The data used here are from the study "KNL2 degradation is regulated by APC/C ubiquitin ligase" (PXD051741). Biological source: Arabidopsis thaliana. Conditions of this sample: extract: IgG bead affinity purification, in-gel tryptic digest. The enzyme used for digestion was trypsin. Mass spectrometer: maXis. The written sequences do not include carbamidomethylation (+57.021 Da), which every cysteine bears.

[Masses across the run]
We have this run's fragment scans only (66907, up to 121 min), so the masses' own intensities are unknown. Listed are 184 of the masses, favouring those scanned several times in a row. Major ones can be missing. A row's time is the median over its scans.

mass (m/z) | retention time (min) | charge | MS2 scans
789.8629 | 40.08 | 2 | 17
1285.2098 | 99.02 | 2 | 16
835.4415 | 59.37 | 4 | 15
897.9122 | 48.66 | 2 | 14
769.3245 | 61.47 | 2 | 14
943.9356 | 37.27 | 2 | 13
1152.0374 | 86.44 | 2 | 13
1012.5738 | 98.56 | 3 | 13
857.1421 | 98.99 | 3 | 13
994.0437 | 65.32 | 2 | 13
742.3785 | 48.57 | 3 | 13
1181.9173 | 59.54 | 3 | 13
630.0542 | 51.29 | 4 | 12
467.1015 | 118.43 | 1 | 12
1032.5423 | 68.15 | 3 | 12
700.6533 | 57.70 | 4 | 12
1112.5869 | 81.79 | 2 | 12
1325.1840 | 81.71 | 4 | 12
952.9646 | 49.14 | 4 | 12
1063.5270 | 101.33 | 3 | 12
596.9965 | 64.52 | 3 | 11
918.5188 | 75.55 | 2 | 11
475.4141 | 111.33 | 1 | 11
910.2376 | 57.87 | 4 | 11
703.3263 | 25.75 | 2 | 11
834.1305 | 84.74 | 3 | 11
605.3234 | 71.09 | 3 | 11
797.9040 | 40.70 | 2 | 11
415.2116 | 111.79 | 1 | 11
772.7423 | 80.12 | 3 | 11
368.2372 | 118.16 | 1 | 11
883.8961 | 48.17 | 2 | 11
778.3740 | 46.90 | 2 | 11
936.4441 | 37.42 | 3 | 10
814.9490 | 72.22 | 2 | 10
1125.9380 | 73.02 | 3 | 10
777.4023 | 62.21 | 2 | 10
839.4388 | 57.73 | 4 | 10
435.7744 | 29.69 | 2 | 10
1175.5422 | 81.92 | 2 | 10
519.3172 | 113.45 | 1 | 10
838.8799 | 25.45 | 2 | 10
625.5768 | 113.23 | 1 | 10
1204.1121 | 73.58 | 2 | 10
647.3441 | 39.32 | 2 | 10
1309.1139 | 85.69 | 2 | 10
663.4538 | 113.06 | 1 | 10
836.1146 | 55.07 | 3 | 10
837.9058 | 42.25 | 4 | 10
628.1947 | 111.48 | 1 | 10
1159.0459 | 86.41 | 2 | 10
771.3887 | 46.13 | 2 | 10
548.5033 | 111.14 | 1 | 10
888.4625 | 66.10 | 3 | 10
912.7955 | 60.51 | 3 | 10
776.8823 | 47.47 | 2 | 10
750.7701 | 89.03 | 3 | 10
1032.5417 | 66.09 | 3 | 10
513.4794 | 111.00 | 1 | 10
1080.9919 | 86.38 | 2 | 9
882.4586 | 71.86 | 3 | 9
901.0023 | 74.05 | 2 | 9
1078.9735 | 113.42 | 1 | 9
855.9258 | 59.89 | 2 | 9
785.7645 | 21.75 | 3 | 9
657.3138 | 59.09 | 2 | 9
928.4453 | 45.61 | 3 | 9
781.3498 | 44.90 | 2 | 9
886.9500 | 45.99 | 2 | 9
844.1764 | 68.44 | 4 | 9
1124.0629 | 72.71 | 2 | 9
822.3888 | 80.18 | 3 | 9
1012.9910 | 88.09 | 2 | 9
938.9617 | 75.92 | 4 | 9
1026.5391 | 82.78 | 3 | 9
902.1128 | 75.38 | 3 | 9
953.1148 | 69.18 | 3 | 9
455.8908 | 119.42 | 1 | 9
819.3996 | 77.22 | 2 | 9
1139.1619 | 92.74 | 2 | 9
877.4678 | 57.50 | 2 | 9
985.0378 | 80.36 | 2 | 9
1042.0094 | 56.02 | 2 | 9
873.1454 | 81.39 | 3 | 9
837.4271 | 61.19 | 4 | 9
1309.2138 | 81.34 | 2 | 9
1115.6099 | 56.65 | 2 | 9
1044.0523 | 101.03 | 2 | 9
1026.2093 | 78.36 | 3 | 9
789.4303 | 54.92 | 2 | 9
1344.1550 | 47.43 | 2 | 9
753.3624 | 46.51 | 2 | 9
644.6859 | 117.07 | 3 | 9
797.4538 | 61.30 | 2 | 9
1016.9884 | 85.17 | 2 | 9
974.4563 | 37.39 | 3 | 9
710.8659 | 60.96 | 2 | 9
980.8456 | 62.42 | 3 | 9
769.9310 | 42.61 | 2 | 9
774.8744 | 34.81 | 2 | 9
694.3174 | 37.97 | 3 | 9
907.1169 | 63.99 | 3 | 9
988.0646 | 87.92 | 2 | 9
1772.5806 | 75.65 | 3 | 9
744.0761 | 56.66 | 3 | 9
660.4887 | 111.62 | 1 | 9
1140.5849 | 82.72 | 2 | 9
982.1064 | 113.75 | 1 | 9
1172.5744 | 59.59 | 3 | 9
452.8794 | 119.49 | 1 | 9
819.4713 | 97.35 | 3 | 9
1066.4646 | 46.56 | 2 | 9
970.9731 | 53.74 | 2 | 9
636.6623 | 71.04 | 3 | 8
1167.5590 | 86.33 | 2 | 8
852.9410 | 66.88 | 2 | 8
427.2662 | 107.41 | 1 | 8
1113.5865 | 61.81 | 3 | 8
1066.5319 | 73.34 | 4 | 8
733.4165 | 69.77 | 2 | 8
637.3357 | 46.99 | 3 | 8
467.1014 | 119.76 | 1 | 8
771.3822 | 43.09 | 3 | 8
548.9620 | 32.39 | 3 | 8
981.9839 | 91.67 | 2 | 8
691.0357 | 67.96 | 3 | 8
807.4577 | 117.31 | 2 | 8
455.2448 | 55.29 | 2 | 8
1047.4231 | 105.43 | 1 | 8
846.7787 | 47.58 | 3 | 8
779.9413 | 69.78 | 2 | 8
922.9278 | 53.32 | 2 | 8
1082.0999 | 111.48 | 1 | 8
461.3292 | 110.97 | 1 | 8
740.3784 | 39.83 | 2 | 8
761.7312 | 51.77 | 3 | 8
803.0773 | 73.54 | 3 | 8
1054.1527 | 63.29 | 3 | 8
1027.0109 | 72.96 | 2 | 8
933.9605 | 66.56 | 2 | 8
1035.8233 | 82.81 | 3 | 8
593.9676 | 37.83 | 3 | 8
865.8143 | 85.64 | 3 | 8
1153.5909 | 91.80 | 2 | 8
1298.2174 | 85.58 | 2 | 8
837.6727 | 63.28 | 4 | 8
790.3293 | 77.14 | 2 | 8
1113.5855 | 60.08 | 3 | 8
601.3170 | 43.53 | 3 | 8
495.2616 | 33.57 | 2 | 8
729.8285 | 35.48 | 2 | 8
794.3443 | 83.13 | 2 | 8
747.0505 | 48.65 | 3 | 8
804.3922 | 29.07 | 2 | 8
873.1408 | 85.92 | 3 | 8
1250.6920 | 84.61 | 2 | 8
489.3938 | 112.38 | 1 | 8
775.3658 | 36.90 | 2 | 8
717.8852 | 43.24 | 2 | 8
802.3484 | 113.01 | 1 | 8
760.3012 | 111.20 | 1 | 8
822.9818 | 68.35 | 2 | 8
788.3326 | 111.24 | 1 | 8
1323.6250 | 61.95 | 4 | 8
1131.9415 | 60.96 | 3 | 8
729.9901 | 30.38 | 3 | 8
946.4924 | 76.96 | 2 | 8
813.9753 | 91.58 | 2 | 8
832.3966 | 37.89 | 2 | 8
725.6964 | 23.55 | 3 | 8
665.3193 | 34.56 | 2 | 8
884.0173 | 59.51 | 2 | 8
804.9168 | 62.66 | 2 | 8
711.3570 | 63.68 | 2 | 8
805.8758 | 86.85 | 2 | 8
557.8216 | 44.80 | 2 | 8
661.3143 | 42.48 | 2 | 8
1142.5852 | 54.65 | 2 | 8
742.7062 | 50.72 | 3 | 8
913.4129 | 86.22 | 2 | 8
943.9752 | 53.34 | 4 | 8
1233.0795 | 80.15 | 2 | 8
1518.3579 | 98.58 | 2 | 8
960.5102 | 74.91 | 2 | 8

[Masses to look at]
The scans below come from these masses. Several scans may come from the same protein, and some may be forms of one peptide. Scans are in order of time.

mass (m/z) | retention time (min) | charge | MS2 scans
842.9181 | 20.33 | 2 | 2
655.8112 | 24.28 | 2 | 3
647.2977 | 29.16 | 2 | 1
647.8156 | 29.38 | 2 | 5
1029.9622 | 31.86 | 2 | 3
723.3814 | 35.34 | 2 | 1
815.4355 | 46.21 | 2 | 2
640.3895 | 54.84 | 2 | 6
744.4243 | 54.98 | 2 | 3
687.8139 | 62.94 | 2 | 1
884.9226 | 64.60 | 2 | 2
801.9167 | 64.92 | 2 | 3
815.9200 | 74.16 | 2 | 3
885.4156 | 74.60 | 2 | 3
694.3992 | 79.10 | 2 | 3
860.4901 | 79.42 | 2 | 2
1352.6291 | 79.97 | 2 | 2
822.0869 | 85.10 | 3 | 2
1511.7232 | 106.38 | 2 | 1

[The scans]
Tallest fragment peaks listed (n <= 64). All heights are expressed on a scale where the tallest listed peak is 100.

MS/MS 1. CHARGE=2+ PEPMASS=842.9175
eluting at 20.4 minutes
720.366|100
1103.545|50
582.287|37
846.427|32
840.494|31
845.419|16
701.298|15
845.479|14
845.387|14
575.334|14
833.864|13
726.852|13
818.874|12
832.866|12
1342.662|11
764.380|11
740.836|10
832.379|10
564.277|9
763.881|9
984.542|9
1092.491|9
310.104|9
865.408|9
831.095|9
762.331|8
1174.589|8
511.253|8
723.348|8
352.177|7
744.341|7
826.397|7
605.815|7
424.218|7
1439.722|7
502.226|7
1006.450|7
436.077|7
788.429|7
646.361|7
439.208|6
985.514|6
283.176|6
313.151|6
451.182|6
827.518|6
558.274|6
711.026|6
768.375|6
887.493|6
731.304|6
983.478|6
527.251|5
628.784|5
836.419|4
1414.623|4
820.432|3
Fragment matches: 720.366 y15²⁺, 1103.545 y11, 582.287 b7, 575.334 y5, 1342.662 y14, 764.380 y16²⁺ 13C, 564.277 b7-H2O, 763.881 y16²⁺, 1092.491 b13-H2O, 865.408 b10, 1174.589 y12, 511.253 b6, 1439.722 y15, 646.361 y6, 820.432 y8
Proposed peptide: SASPPAAPADSSAPPHPK (prob. 90%)
Source protein: Peroxisomal membrane protein PEX14 (PEX14, Q9FXT6)

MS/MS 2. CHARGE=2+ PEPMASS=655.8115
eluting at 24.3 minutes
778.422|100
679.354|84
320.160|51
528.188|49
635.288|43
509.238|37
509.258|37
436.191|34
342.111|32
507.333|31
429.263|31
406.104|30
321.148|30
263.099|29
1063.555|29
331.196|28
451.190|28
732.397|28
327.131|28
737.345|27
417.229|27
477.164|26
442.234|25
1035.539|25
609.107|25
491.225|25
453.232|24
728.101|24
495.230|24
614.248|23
Fragment matches: 778.422 y7, 679.354 y6, 509.238 y4, 509.258 y9-H2O²⁺, 1035.539 y9
Proposed peptide: QM[Oxidation]QEVAVGNYR (prob. 90%)
Source protein: Conserved oligomeric Golgi complex subunit 8 (COG8, Q84K25)

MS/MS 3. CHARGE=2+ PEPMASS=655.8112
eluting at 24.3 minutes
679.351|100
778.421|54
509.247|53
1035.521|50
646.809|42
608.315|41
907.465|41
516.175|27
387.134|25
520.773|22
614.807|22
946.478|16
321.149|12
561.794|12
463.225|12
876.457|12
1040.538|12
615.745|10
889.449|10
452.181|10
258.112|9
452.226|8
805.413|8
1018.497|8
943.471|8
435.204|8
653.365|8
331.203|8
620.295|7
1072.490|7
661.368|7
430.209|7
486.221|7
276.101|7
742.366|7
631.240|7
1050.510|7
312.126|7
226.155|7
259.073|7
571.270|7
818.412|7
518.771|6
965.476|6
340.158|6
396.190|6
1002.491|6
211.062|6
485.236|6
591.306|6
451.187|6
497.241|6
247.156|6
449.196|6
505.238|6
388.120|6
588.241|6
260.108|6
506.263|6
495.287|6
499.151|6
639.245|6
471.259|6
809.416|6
Same precursor as scan 2 and at about the same time. The peaks in common include scan 2's y4, y6, y7 and y9.
Fragment matches: 679.351 y6, 778.421 y7, 509.247 y4, 1035.521 y9, 646.809 p-H2O²⁺, 608.315 y5, 907.465 y8, 516.175 b4-NH3, 387.134 b3-NH3, 889.449 y8-H2O, 452.226 y3, 1018.497 y9-NH3, 276.101 b2, 259.073 b2-NH3
Proposed peptide: QM[Oxidation]QEVAVGNYR (prob. 99%)
Source protein: Conserved oligomeric Golgi complex subunit 8 (COG8, Q84K25)

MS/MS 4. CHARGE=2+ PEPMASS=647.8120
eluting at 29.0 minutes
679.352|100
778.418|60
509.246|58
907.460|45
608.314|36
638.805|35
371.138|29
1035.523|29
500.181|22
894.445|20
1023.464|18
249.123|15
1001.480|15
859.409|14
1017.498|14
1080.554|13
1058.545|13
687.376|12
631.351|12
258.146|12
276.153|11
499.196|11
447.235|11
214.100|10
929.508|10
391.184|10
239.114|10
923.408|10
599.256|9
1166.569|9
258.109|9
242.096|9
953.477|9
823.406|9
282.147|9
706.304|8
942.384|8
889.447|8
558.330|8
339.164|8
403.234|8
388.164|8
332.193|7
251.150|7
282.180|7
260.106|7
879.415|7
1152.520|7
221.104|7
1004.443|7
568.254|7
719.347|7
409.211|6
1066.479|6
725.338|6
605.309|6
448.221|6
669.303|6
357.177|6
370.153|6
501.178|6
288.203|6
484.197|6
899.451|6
Compared with scan 3, this peptide measures about 16.00 Da lighter. The peaks in common include that scan's y4, y5, y6, y7, y8 and y9. Shifted by that mass: that scan's b2 to 260.106.
Fragment matches: 679.352 y6, 778.418 y7, 509.246 y4, 907.460 y8, 608.314 y5, 638.805 p-H2O²⁺, 371.138 b3-NH3, 1035.523 y9, 500.181 b4-NH3, 499.196 b4-H2O, 1166.569 y10, 258.109 int(QE), 242.096 b2-H2O, 889.447 y8-H2O, 339.164 int(QEV-H2O), 388.164 b3, 260.106 b2, 669.303 b6-H2O, 357.177 int(QEV), 370.153 b3-H2O
Proposed peptide: QMQEVAVGNYR (prob. 99%)
Source protein: Conserved oligomeric Golgi complex subunit 8 (COG8, Q84K25)

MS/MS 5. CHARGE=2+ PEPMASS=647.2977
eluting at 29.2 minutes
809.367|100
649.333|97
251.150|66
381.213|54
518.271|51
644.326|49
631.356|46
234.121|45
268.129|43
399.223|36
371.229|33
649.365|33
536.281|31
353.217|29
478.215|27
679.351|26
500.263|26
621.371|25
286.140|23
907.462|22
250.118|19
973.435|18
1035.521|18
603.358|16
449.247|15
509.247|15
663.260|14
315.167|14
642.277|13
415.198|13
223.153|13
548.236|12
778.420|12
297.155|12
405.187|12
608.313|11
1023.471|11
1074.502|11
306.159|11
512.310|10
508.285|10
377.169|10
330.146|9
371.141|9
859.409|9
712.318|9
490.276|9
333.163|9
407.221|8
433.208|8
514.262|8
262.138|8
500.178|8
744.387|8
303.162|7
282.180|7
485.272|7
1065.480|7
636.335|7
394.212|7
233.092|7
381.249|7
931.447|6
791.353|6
Against scan 3, this peptide measures about 17.03 Da lighter. The peaks in common include scan 3's y4, y5, y6, y7, y8 and y9.
Fragment matches: 679.351 y6, 907.462 y8, 1035.521 y9, 509.247 y4, 778.420 y7, 608.313 y5
Proposed peptide: [Gln->pyro-Glu]-QM[Oxidation]QEVAVGNYR (prob. 90%)
Source protein: Conserved oligomeric Golgi complex subunit 8 (COG8, Q84K25)

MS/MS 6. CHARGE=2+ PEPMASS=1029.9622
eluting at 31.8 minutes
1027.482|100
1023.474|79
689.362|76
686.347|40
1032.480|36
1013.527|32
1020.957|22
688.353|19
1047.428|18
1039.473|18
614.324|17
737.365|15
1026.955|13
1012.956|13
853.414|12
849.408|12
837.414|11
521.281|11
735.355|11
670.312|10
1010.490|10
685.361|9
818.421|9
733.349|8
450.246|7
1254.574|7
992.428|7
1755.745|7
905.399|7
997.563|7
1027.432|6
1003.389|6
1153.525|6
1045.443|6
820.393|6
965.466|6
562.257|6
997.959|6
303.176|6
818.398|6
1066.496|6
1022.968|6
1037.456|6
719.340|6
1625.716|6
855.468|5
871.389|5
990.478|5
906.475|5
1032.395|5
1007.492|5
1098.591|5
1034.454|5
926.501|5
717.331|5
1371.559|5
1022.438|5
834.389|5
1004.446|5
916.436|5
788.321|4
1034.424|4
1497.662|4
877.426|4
Fragment matches: 689.362 y6, 1020.957 p-H2O²⁺, 521.281 y4, 818.421 y7, 450.246 y3, 1254.574 y11, 1153.525 y10, 562.257 b5, 997.959 p-CH4SO²⁺, 303.176 y2, 1066.496 y9, 1625.716 y14, 788.321 b7-NH3, 1497.662 y13
Proposed peptide: FTANQNETSTM[Oxidation]EPAAFQR (prob. 99%)
Source protein: Peroxisomal membrane protein PEX14 (PEX14, Q9FXT6)

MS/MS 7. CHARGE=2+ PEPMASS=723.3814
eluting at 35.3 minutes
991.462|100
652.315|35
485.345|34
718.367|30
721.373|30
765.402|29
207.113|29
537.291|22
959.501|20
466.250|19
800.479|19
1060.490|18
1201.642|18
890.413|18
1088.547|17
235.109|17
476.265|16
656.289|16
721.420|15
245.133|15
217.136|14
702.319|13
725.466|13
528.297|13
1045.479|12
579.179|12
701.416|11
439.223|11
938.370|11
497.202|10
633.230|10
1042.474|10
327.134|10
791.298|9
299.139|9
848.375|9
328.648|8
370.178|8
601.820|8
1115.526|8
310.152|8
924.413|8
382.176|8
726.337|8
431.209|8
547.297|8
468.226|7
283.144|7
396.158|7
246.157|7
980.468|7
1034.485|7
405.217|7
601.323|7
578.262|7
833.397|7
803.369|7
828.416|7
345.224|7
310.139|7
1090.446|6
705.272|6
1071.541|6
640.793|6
Fragment matches: 485.345 y4, 959.501 y8, 1201.642 y10, 1088.547 y9, 245.133 b2, 217.136 a2, 701.416 y6, 601.820 y10²⁺ 13C, 601.323 y10²⁺, 1071.541 y9-NH3
Proposed peptide: IMLEEETDPLKK (prob. 90%)
Source protein: Peroxisomal membrane protein PEX14 (PEX14, Q9FXT6)

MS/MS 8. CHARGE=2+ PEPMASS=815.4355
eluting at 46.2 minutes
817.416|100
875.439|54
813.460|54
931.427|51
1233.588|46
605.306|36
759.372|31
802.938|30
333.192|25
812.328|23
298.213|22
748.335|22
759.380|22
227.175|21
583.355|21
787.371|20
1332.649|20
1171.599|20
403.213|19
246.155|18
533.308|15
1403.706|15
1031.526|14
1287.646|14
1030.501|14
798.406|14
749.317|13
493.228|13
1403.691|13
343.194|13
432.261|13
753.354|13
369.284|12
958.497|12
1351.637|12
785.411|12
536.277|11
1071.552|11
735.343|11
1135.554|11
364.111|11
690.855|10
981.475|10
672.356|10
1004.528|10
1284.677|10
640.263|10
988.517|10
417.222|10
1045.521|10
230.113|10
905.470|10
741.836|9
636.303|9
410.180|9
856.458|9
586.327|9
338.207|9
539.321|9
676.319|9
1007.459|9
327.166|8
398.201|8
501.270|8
Fragment matches: 1233.588 y11, 333.192 y2, 298.213 b3, 227.175 b2, 1332.649 y12, 533.308 y4, 1031.526 y9, 1403.691 y13, 432.261 y3
Proposed peptide: LLAVSDGNNNVTVWK (prob. 99%)
Source protein: Protein transport protein SEC13 homolog A (SEC13A, Q9SRI1) (or a close relative)

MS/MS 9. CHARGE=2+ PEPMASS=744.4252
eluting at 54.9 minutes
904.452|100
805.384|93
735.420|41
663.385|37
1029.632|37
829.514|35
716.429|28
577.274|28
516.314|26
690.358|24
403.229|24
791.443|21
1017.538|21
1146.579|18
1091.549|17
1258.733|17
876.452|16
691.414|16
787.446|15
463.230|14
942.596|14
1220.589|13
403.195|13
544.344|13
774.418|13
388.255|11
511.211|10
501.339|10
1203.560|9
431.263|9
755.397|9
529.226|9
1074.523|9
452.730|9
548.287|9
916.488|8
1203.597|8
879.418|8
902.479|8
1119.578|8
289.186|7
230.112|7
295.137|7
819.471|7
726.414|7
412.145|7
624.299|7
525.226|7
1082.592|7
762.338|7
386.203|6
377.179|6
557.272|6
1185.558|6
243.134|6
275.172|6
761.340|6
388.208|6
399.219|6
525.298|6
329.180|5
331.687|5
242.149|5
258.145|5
Fragment matches: 735.420 p-H2O²⁺, 1029.632 y9, 829.514 y7, 716.429 y6, 1258.733 y11, 942.596 y8, 388.255 y3, 501.339 y4, 755.397 b7-NH3, 529.226 b5-NH3, 230.112 b2, 1082.592 b10-H2O, 275.172 y2, 329.180 int(QSL), 258.145 y2-NH3
Proposed peptide: QTTQSLLSQLLQK (prob. 99%)
Source protein: Conserved oligomeric Golgi complex subunit 8 (COG8, Q84K25)

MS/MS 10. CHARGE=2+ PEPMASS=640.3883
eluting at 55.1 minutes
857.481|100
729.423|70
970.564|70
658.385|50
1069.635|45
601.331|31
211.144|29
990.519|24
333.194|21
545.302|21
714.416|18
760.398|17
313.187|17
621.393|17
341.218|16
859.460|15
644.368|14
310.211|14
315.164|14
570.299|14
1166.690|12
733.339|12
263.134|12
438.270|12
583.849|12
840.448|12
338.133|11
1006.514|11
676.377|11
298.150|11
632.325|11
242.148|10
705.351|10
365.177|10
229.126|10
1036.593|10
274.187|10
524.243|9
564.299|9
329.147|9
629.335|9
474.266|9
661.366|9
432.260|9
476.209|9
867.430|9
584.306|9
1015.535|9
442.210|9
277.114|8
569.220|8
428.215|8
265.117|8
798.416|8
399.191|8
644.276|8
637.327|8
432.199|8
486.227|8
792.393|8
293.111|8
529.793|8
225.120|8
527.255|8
Fragment matches: 857.481 y8, 729.423 y7, 970.564 y9, 658.385 y6, 1069.635 y10, 211.144 b2, 545.302 y5, 313.187 int(IQA), 341.218 int(VIQ), 310.211 b3, 1166.690 y11, 438.270 int(PVIQ), 583.849 y11²⁺, 840.448 y8-NH3, 242.148 int(IQ), 274.187 y2, 474.266 y4
Proposed peptide: LPVIQALAAEVR (prob. 99%)
Source protein: Conserved oligomeric Golgi complex subunit 8 (COG8, Q84K25)

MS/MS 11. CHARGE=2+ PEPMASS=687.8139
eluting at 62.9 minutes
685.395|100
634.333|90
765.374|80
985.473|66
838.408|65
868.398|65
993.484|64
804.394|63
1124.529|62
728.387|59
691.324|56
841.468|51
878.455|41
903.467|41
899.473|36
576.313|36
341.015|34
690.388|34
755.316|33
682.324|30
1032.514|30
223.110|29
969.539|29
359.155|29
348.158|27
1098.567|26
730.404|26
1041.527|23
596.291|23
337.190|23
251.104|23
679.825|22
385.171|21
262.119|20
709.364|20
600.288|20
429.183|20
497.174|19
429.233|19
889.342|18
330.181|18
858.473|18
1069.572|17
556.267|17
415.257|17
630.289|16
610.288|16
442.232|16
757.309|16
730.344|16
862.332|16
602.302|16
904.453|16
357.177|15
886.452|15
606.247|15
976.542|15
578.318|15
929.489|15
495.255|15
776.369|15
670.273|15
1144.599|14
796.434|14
Fragment matches: 634.333 y5, 765.374 y6, 993.484 y8, 1124.529 y9, 878.455 y7, 223.110 a2, 251.104 b2, 497.174 b4
Proposed peptide: SYMDIMSMIQR (prob. 99%)
Source protein: Peroxisomal membrane protein PEX14 (PEX14, Q9FXT6)

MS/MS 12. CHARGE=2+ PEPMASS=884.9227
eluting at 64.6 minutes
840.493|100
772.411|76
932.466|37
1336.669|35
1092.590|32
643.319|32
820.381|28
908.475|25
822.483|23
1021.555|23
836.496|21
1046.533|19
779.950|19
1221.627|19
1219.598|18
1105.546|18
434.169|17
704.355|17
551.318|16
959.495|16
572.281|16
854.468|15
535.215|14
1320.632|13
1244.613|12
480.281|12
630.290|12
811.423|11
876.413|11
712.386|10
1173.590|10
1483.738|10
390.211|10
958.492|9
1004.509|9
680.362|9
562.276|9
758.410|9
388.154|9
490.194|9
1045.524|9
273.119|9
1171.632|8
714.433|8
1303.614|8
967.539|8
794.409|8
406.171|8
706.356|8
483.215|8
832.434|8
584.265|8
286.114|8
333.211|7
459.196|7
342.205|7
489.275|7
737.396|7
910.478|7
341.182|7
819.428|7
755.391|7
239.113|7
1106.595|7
Fragment matches: 1336.669 y12, 1092.590 y10, 908.475 y8, 1021.555 y9, 1221.627 y11, 434.169 int(GNFD), 551.318 y5, 480.281 y4, 876.413 p-NH3²⁺, 1483.738 y13, 680.362 y6, 286.114 b3, 333.211 y3
Proposed peptide: NGNFDEALDLEAFVSK (prob. 99%)
Source protein: Conserved oligomeric Golgi complex subunit 8 (COG8, Q84K25)

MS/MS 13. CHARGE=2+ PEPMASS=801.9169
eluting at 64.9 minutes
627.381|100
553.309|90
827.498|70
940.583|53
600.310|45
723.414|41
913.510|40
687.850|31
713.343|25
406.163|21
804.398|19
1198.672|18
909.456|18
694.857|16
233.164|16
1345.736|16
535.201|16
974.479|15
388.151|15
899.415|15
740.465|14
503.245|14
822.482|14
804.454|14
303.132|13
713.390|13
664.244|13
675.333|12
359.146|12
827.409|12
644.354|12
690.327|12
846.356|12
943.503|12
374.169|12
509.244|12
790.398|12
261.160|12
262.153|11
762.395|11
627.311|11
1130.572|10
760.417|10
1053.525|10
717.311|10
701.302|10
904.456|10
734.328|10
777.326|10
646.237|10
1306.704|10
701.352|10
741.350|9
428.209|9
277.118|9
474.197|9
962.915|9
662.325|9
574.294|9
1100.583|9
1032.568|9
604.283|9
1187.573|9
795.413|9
Fragment matches: 600.310 y5, 913.510 y8, 233.164 a2, 713.390 y6, 690.327 b5, 261.160 b2, 662.325 a5, 1100.583 b9
Proposed peptide: LFDQWLSLPEAQR (prob. 90%)
Source protein: Serine/threonine protein phosphatase 2A regulatory subunit B''beta (B''BETA, Q5QIT3) (or a close relative)

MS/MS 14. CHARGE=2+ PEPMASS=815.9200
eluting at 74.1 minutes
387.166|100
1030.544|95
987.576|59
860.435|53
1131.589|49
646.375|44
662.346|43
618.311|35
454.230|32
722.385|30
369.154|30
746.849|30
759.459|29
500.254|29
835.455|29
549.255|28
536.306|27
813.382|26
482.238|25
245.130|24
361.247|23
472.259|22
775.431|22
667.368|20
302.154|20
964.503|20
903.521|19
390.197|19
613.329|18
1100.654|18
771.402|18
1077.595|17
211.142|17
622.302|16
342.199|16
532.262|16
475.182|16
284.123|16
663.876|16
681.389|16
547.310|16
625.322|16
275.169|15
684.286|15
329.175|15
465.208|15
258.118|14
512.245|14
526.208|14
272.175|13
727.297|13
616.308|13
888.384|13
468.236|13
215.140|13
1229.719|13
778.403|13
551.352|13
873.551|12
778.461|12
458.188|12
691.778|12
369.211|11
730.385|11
Fragment matches: 387.166 b3, 1030.544 y9, 860.435 y7, 1131.589 y10, 618.311 y5, 369.154 b3-H2O, 500.254 b4, 482.238 b4-H2O, 390.197 y3, 771.402 b7, 275.169 y2
Proposed peptide: EAWLTGILEDLDQK (prob. 99%)
Source protein: Conserved oligomeric Golgi complex subunit 8 (COG8, Q84K25)

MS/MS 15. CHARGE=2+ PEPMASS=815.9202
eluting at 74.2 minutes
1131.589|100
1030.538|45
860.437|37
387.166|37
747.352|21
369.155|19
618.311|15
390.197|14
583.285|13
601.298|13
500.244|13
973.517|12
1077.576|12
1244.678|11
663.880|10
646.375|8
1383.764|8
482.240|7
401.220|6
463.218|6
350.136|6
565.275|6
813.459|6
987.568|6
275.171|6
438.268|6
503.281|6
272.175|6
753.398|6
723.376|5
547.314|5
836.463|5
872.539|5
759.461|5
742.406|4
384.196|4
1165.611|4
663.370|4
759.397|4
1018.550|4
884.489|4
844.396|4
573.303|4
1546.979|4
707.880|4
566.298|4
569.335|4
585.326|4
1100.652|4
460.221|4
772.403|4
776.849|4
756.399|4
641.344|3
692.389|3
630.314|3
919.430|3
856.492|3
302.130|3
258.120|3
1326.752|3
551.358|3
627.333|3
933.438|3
Same precursor as scan 14 and at about the same time. Shared peaks include scan 14's b3, b4, y2, y3, y5, y7, y9 and y10.
Fragment matches: 1131.589 y10, 1030.538 y9, 860.437 y7, 387.166 b3, 747.352 y6, 369.155 b3-H2O, 618.311 y5, 390.197 y3, 583.285 b5-H2O, 601.298 b5, 500.244 b4, 973.517 y8, 1244.678 y11, 482.240 b4-H2O, 401.220 int(WLT), 275.171 y2, 503.281 y4, 753.398 b7-H2O, 884.489 b8, 573.303 a5, 566.298 y10²⁺, 856.492 a8
Proposed peptide: EAWLTGILEDLDQK (prob. 99%)
Source protein: Conserved oligomeric Golgi complex subunit 8 (COG8, Q84K25)

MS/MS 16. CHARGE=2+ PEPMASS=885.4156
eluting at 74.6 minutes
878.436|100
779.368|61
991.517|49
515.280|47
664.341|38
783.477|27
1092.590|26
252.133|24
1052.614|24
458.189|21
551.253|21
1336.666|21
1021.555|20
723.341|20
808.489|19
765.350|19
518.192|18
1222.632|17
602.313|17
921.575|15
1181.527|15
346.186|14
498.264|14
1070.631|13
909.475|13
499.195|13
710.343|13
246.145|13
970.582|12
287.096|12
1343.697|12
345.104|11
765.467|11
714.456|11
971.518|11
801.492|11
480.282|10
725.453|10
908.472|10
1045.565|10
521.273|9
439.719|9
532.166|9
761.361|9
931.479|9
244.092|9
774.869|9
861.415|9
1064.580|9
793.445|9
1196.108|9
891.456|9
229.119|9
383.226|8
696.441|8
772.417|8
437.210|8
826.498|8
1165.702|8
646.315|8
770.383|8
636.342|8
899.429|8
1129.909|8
Compared with scan 12, this peptide measures about 0.99 Da heavier. The peaks in common include that scan's y4, y8, y9, y10 and y12. Shifted by that mass: scan 12's b3 to 287.096.
Fragment matches: 1092.590 y10, 1336.666 y12, 1021.555 y9, 602.313 y11-H2O²⁺, 287.096 b3, 480.282 y4, 908.472 y8, 532.166 b5-NH3, 793.445 y7
Proposed peptide: N[Deamidated]GNFDEALDLEAFVSK (prob. 55%); alternatively NGN[Deamidated]FDEALDLEAFVSK (prob. 30%)
Source protein: Conserved oligomeric Golgi complex subunit 8 (COG8, Q84K25)

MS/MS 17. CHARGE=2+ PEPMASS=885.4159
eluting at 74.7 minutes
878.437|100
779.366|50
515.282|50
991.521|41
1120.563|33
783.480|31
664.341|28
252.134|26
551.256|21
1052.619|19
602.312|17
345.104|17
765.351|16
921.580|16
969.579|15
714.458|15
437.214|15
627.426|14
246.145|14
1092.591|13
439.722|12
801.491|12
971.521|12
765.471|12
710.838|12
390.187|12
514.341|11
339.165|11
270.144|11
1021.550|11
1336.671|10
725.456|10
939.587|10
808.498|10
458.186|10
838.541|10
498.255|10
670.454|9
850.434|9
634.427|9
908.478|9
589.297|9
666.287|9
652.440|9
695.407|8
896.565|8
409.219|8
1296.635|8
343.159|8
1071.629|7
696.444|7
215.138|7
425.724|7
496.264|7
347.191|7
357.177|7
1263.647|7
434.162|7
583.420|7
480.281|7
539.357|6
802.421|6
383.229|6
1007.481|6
Compared with scan 12, this peptide measures about 0.99 Da heavier. Recurring here: that scan's y4, y8, y9, y10 and y12.
Fragment matches: 602.312 y11-H2O²⁺, 1092.591 y10, 1021.550 y9, 1336.671 y12, 908.478 y8, 434.162 b4, 480.281 y4
Proposed peptide: N[Deamidated]GNFDEALDLEAFVSK (prob. 50%); alternatively NGN[Deamidated]FDEALDLEAFVSK (prob. 15%); alternatively something unlisted (prob. 35%)
Source protein: Conserved oligomeric Golgi complex subunit 8 (COG8, Q84K25), if the peptide is right

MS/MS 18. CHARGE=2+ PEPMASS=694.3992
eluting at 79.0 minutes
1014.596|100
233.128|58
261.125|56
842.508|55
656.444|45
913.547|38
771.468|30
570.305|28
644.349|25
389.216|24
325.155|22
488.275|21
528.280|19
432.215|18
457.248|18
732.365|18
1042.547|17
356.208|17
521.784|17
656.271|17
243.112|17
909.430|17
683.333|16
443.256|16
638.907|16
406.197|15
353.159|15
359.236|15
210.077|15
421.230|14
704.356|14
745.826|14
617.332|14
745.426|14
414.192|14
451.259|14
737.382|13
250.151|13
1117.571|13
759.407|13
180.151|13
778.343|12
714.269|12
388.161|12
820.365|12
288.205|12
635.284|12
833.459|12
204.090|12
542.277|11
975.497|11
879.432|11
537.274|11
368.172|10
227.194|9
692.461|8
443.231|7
Fragment matches: 1014.596 y10, 233.128 a2, 261.125 b2, 842.508 y8, 656.444 y6, 913.547 y9, 771.468 y7, 528.280 b5-H2O, 457.248 b4-H2O, 732.365 b7, 243.112 b2-H2O, 359.236 y3, 617.332 b6, 288.205 y2
Proposed peptide: [Acetyl]-AFITAADALLAIR (prob. 85%); alternatively something unlisted (prob. 15%)
Source protein: Conserved oligomeric Golgi complex subunit 8 (COG8, Q84K25)

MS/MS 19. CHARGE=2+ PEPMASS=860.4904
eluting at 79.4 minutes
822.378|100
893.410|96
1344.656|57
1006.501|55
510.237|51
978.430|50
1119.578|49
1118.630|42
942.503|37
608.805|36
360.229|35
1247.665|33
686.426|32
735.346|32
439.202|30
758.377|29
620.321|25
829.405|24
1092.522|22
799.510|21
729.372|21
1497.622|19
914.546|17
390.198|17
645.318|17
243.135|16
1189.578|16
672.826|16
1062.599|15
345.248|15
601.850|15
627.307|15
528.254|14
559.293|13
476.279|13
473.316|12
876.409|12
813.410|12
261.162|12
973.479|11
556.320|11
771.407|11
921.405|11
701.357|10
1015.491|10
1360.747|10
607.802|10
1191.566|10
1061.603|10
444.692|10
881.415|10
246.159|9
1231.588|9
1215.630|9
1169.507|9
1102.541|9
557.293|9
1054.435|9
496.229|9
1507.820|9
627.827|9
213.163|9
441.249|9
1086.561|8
Fragment matches: 1118.630 y10, 360.229 b3, 1247.665 y11, 686.426 y6, 799.510 y7, 914.546 y8, 345.248 y3, 473.316 b4, 1360.747 y12, 1061.603 y9, 1507.820 y13, 213.163 b2
Proposed peptide: VIFLEGFDIPLMVVK (prob. 99%)
Source protein: Arginine--tRNA ligase, chloroplastic/mitochondrial (EMB1027, O23247)
Looks chimeric with: IESIDSLTNLEEIILASDGAM[Oxidation]VAR/3 at m/z 859.44, with 243.135 b2, 620.321 y6, 735.346 y7, 822.378 y8, 893.410 y9, 973.479 b9, 1006.501 y10, 1086.561 b10, 1119.578 y11, 1344.656 b12

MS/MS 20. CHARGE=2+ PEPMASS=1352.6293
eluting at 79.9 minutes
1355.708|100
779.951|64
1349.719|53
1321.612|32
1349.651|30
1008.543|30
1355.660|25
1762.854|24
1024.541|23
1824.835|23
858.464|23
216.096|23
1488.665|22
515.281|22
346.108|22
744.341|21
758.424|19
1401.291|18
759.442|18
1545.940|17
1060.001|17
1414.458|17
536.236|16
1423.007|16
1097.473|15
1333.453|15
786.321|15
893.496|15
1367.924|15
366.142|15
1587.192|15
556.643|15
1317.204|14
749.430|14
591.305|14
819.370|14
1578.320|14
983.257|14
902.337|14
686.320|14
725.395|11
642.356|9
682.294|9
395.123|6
Fragment matches: 1024.541 y8, 536.236 b5, 1097.473 b10, 786.321 b7
Proposed peptide: DTYGVYSDPVDPEELPDYFEIIK (prob. 60%); alternatively something unlisted (prob. 40%)
Source protein: Bromo domain-containing protein (C24_LOCUS2110, A0A5S9VDK4), if the peptide is right

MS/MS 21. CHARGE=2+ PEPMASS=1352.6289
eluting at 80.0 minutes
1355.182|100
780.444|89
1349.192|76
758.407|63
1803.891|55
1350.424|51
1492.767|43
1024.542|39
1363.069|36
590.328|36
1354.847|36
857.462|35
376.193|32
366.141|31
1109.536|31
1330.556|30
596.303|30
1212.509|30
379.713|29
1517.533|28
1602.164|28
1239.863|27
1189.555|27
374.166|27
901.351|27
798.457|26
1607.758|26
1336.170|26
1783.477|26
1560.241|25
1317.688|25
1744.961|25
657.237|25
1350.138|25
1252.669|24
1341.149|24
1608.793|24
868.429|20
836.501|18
Fragment matches: 1803.891 y15, 1492.767 y12, 1024.542 y8, 1212.509 b11, 901.351 b8, 1607.758 y13
Proposed peptide: DTYGVYSDPVDPEELPDYFEIIK (prob. 60%); alternatively something unlisted (prob. 40%)
Source protein: Bromo domain-containing protein (C24_LOCUS2110, A0A5S9VDK4), if the peptide is right

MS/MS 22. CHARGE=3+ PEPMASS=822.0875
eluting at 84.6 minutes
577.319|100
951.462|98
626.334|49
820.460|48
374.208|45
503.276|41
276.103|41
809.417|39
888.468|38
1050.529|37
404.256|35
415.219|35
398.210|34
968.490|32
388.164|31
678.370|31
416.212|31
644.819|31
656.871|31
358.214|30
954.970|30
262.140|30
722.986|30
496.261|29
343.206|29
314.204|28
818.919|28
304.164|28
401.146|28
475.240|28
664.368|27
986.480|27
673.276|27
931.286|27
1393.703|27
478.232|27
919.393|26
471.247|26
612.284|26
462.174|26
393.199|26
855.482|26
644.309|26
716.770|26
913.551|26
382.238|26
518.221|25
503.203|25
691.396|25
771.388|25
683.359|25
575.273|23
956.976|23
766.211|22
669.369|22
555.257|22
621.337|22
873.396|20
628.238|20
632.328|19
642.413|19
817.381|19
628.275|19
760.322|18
Fragment matches: no assignments
Proposed peptide: no reliable match

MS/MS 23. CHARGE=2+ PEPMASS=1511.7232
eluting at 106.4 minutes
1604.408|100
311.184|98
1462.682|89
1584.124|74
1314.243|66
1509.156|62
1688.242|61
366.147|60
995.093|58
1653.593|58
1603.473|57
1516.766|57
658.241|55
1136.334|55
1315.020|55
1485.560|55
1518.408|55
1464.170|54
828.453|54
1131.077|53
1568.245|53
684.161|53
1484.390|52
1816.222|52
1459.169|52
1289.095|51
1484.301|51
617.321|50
Fragment matches: no assignments
Proposed peptide: no confident match

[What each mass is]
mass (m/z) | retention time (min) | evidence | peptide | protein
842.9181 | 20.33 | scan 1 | SASPPAAPADSSAPPHPK | PEX14
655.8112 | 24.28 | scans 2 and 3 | QM[Oxidation]QEVAVGNYR | COG8
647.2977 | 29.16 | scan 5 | [Gln->pyro-Glu]-QM[Oxidation]QEVAVGNYR | COG8
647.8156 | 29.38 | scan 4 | QMQEVAVGNYR | COG8
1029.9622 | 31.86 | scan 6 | FTANQNETSTM[Oxidation]EPAAFQR | PEX14
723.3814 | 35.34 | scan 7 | IMLEEETDPLKK | PEX14
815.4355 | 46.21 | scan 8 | LLAVSDGNNNVTVWK | SEC13A (or a close relative)
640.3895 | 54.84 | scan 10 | LPVIQALAAEVR | COG8
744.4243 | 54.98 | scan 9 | QTTQSLLSQLLQK | COG8
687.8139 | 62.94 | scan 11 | SYMDIMSMIQR | PEX14
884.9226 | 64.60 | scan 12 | NGNFDEALDLEAFVSK | COG8
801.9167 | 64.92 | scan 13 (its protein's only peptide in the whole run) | LFDQWLSLPEAQR | B''BETA (or a close relative) (rests on one peptide)
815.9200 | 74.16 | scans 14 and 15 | EAWLTGILEDLDQK | COG8
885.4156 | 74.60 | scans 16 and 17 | N[Deamidated]GNFDEALDLEAFVSK (site uncertain) | COG8
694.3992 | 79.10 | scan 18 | [Acetyl]-AFITAADALLAIR | COG8
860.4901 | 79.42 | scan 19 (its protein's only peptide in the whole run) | VIFLEGFDIPLMVVK | EMB1027 (rests on one peptide)
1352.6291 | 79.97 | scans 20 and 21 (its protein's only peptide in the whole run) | DTYGVYSDPVDPEELPDYFEIIK (uncertain) | Bromo domain-containing protein (A0A5S9VDK4), if the peptide is right (rests on one peptide)
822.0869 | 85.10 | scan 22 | not assigned | -
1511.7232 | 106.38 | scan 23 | not assigned | -

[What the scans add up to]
- Scans 1, 6, 7 and 11: 4 peptides of Peroxisomal membrane protein PEX14 (PEX14, Q9FXT6). These scans cover residues 188-199, 310-338 and 407-424 of its 507 residues.
- Scans 2, 3, 4, 5, 9, 10, 12, 14, 15, 16 and 18: 6 peptides of Conserved oligomeric Golgi complex subunit 8 (COG8, Q84K25). These scans cover residues 57-80, 147-162, 170-194 and 231-244 of its 569 residues. Scan 17 may belong here too.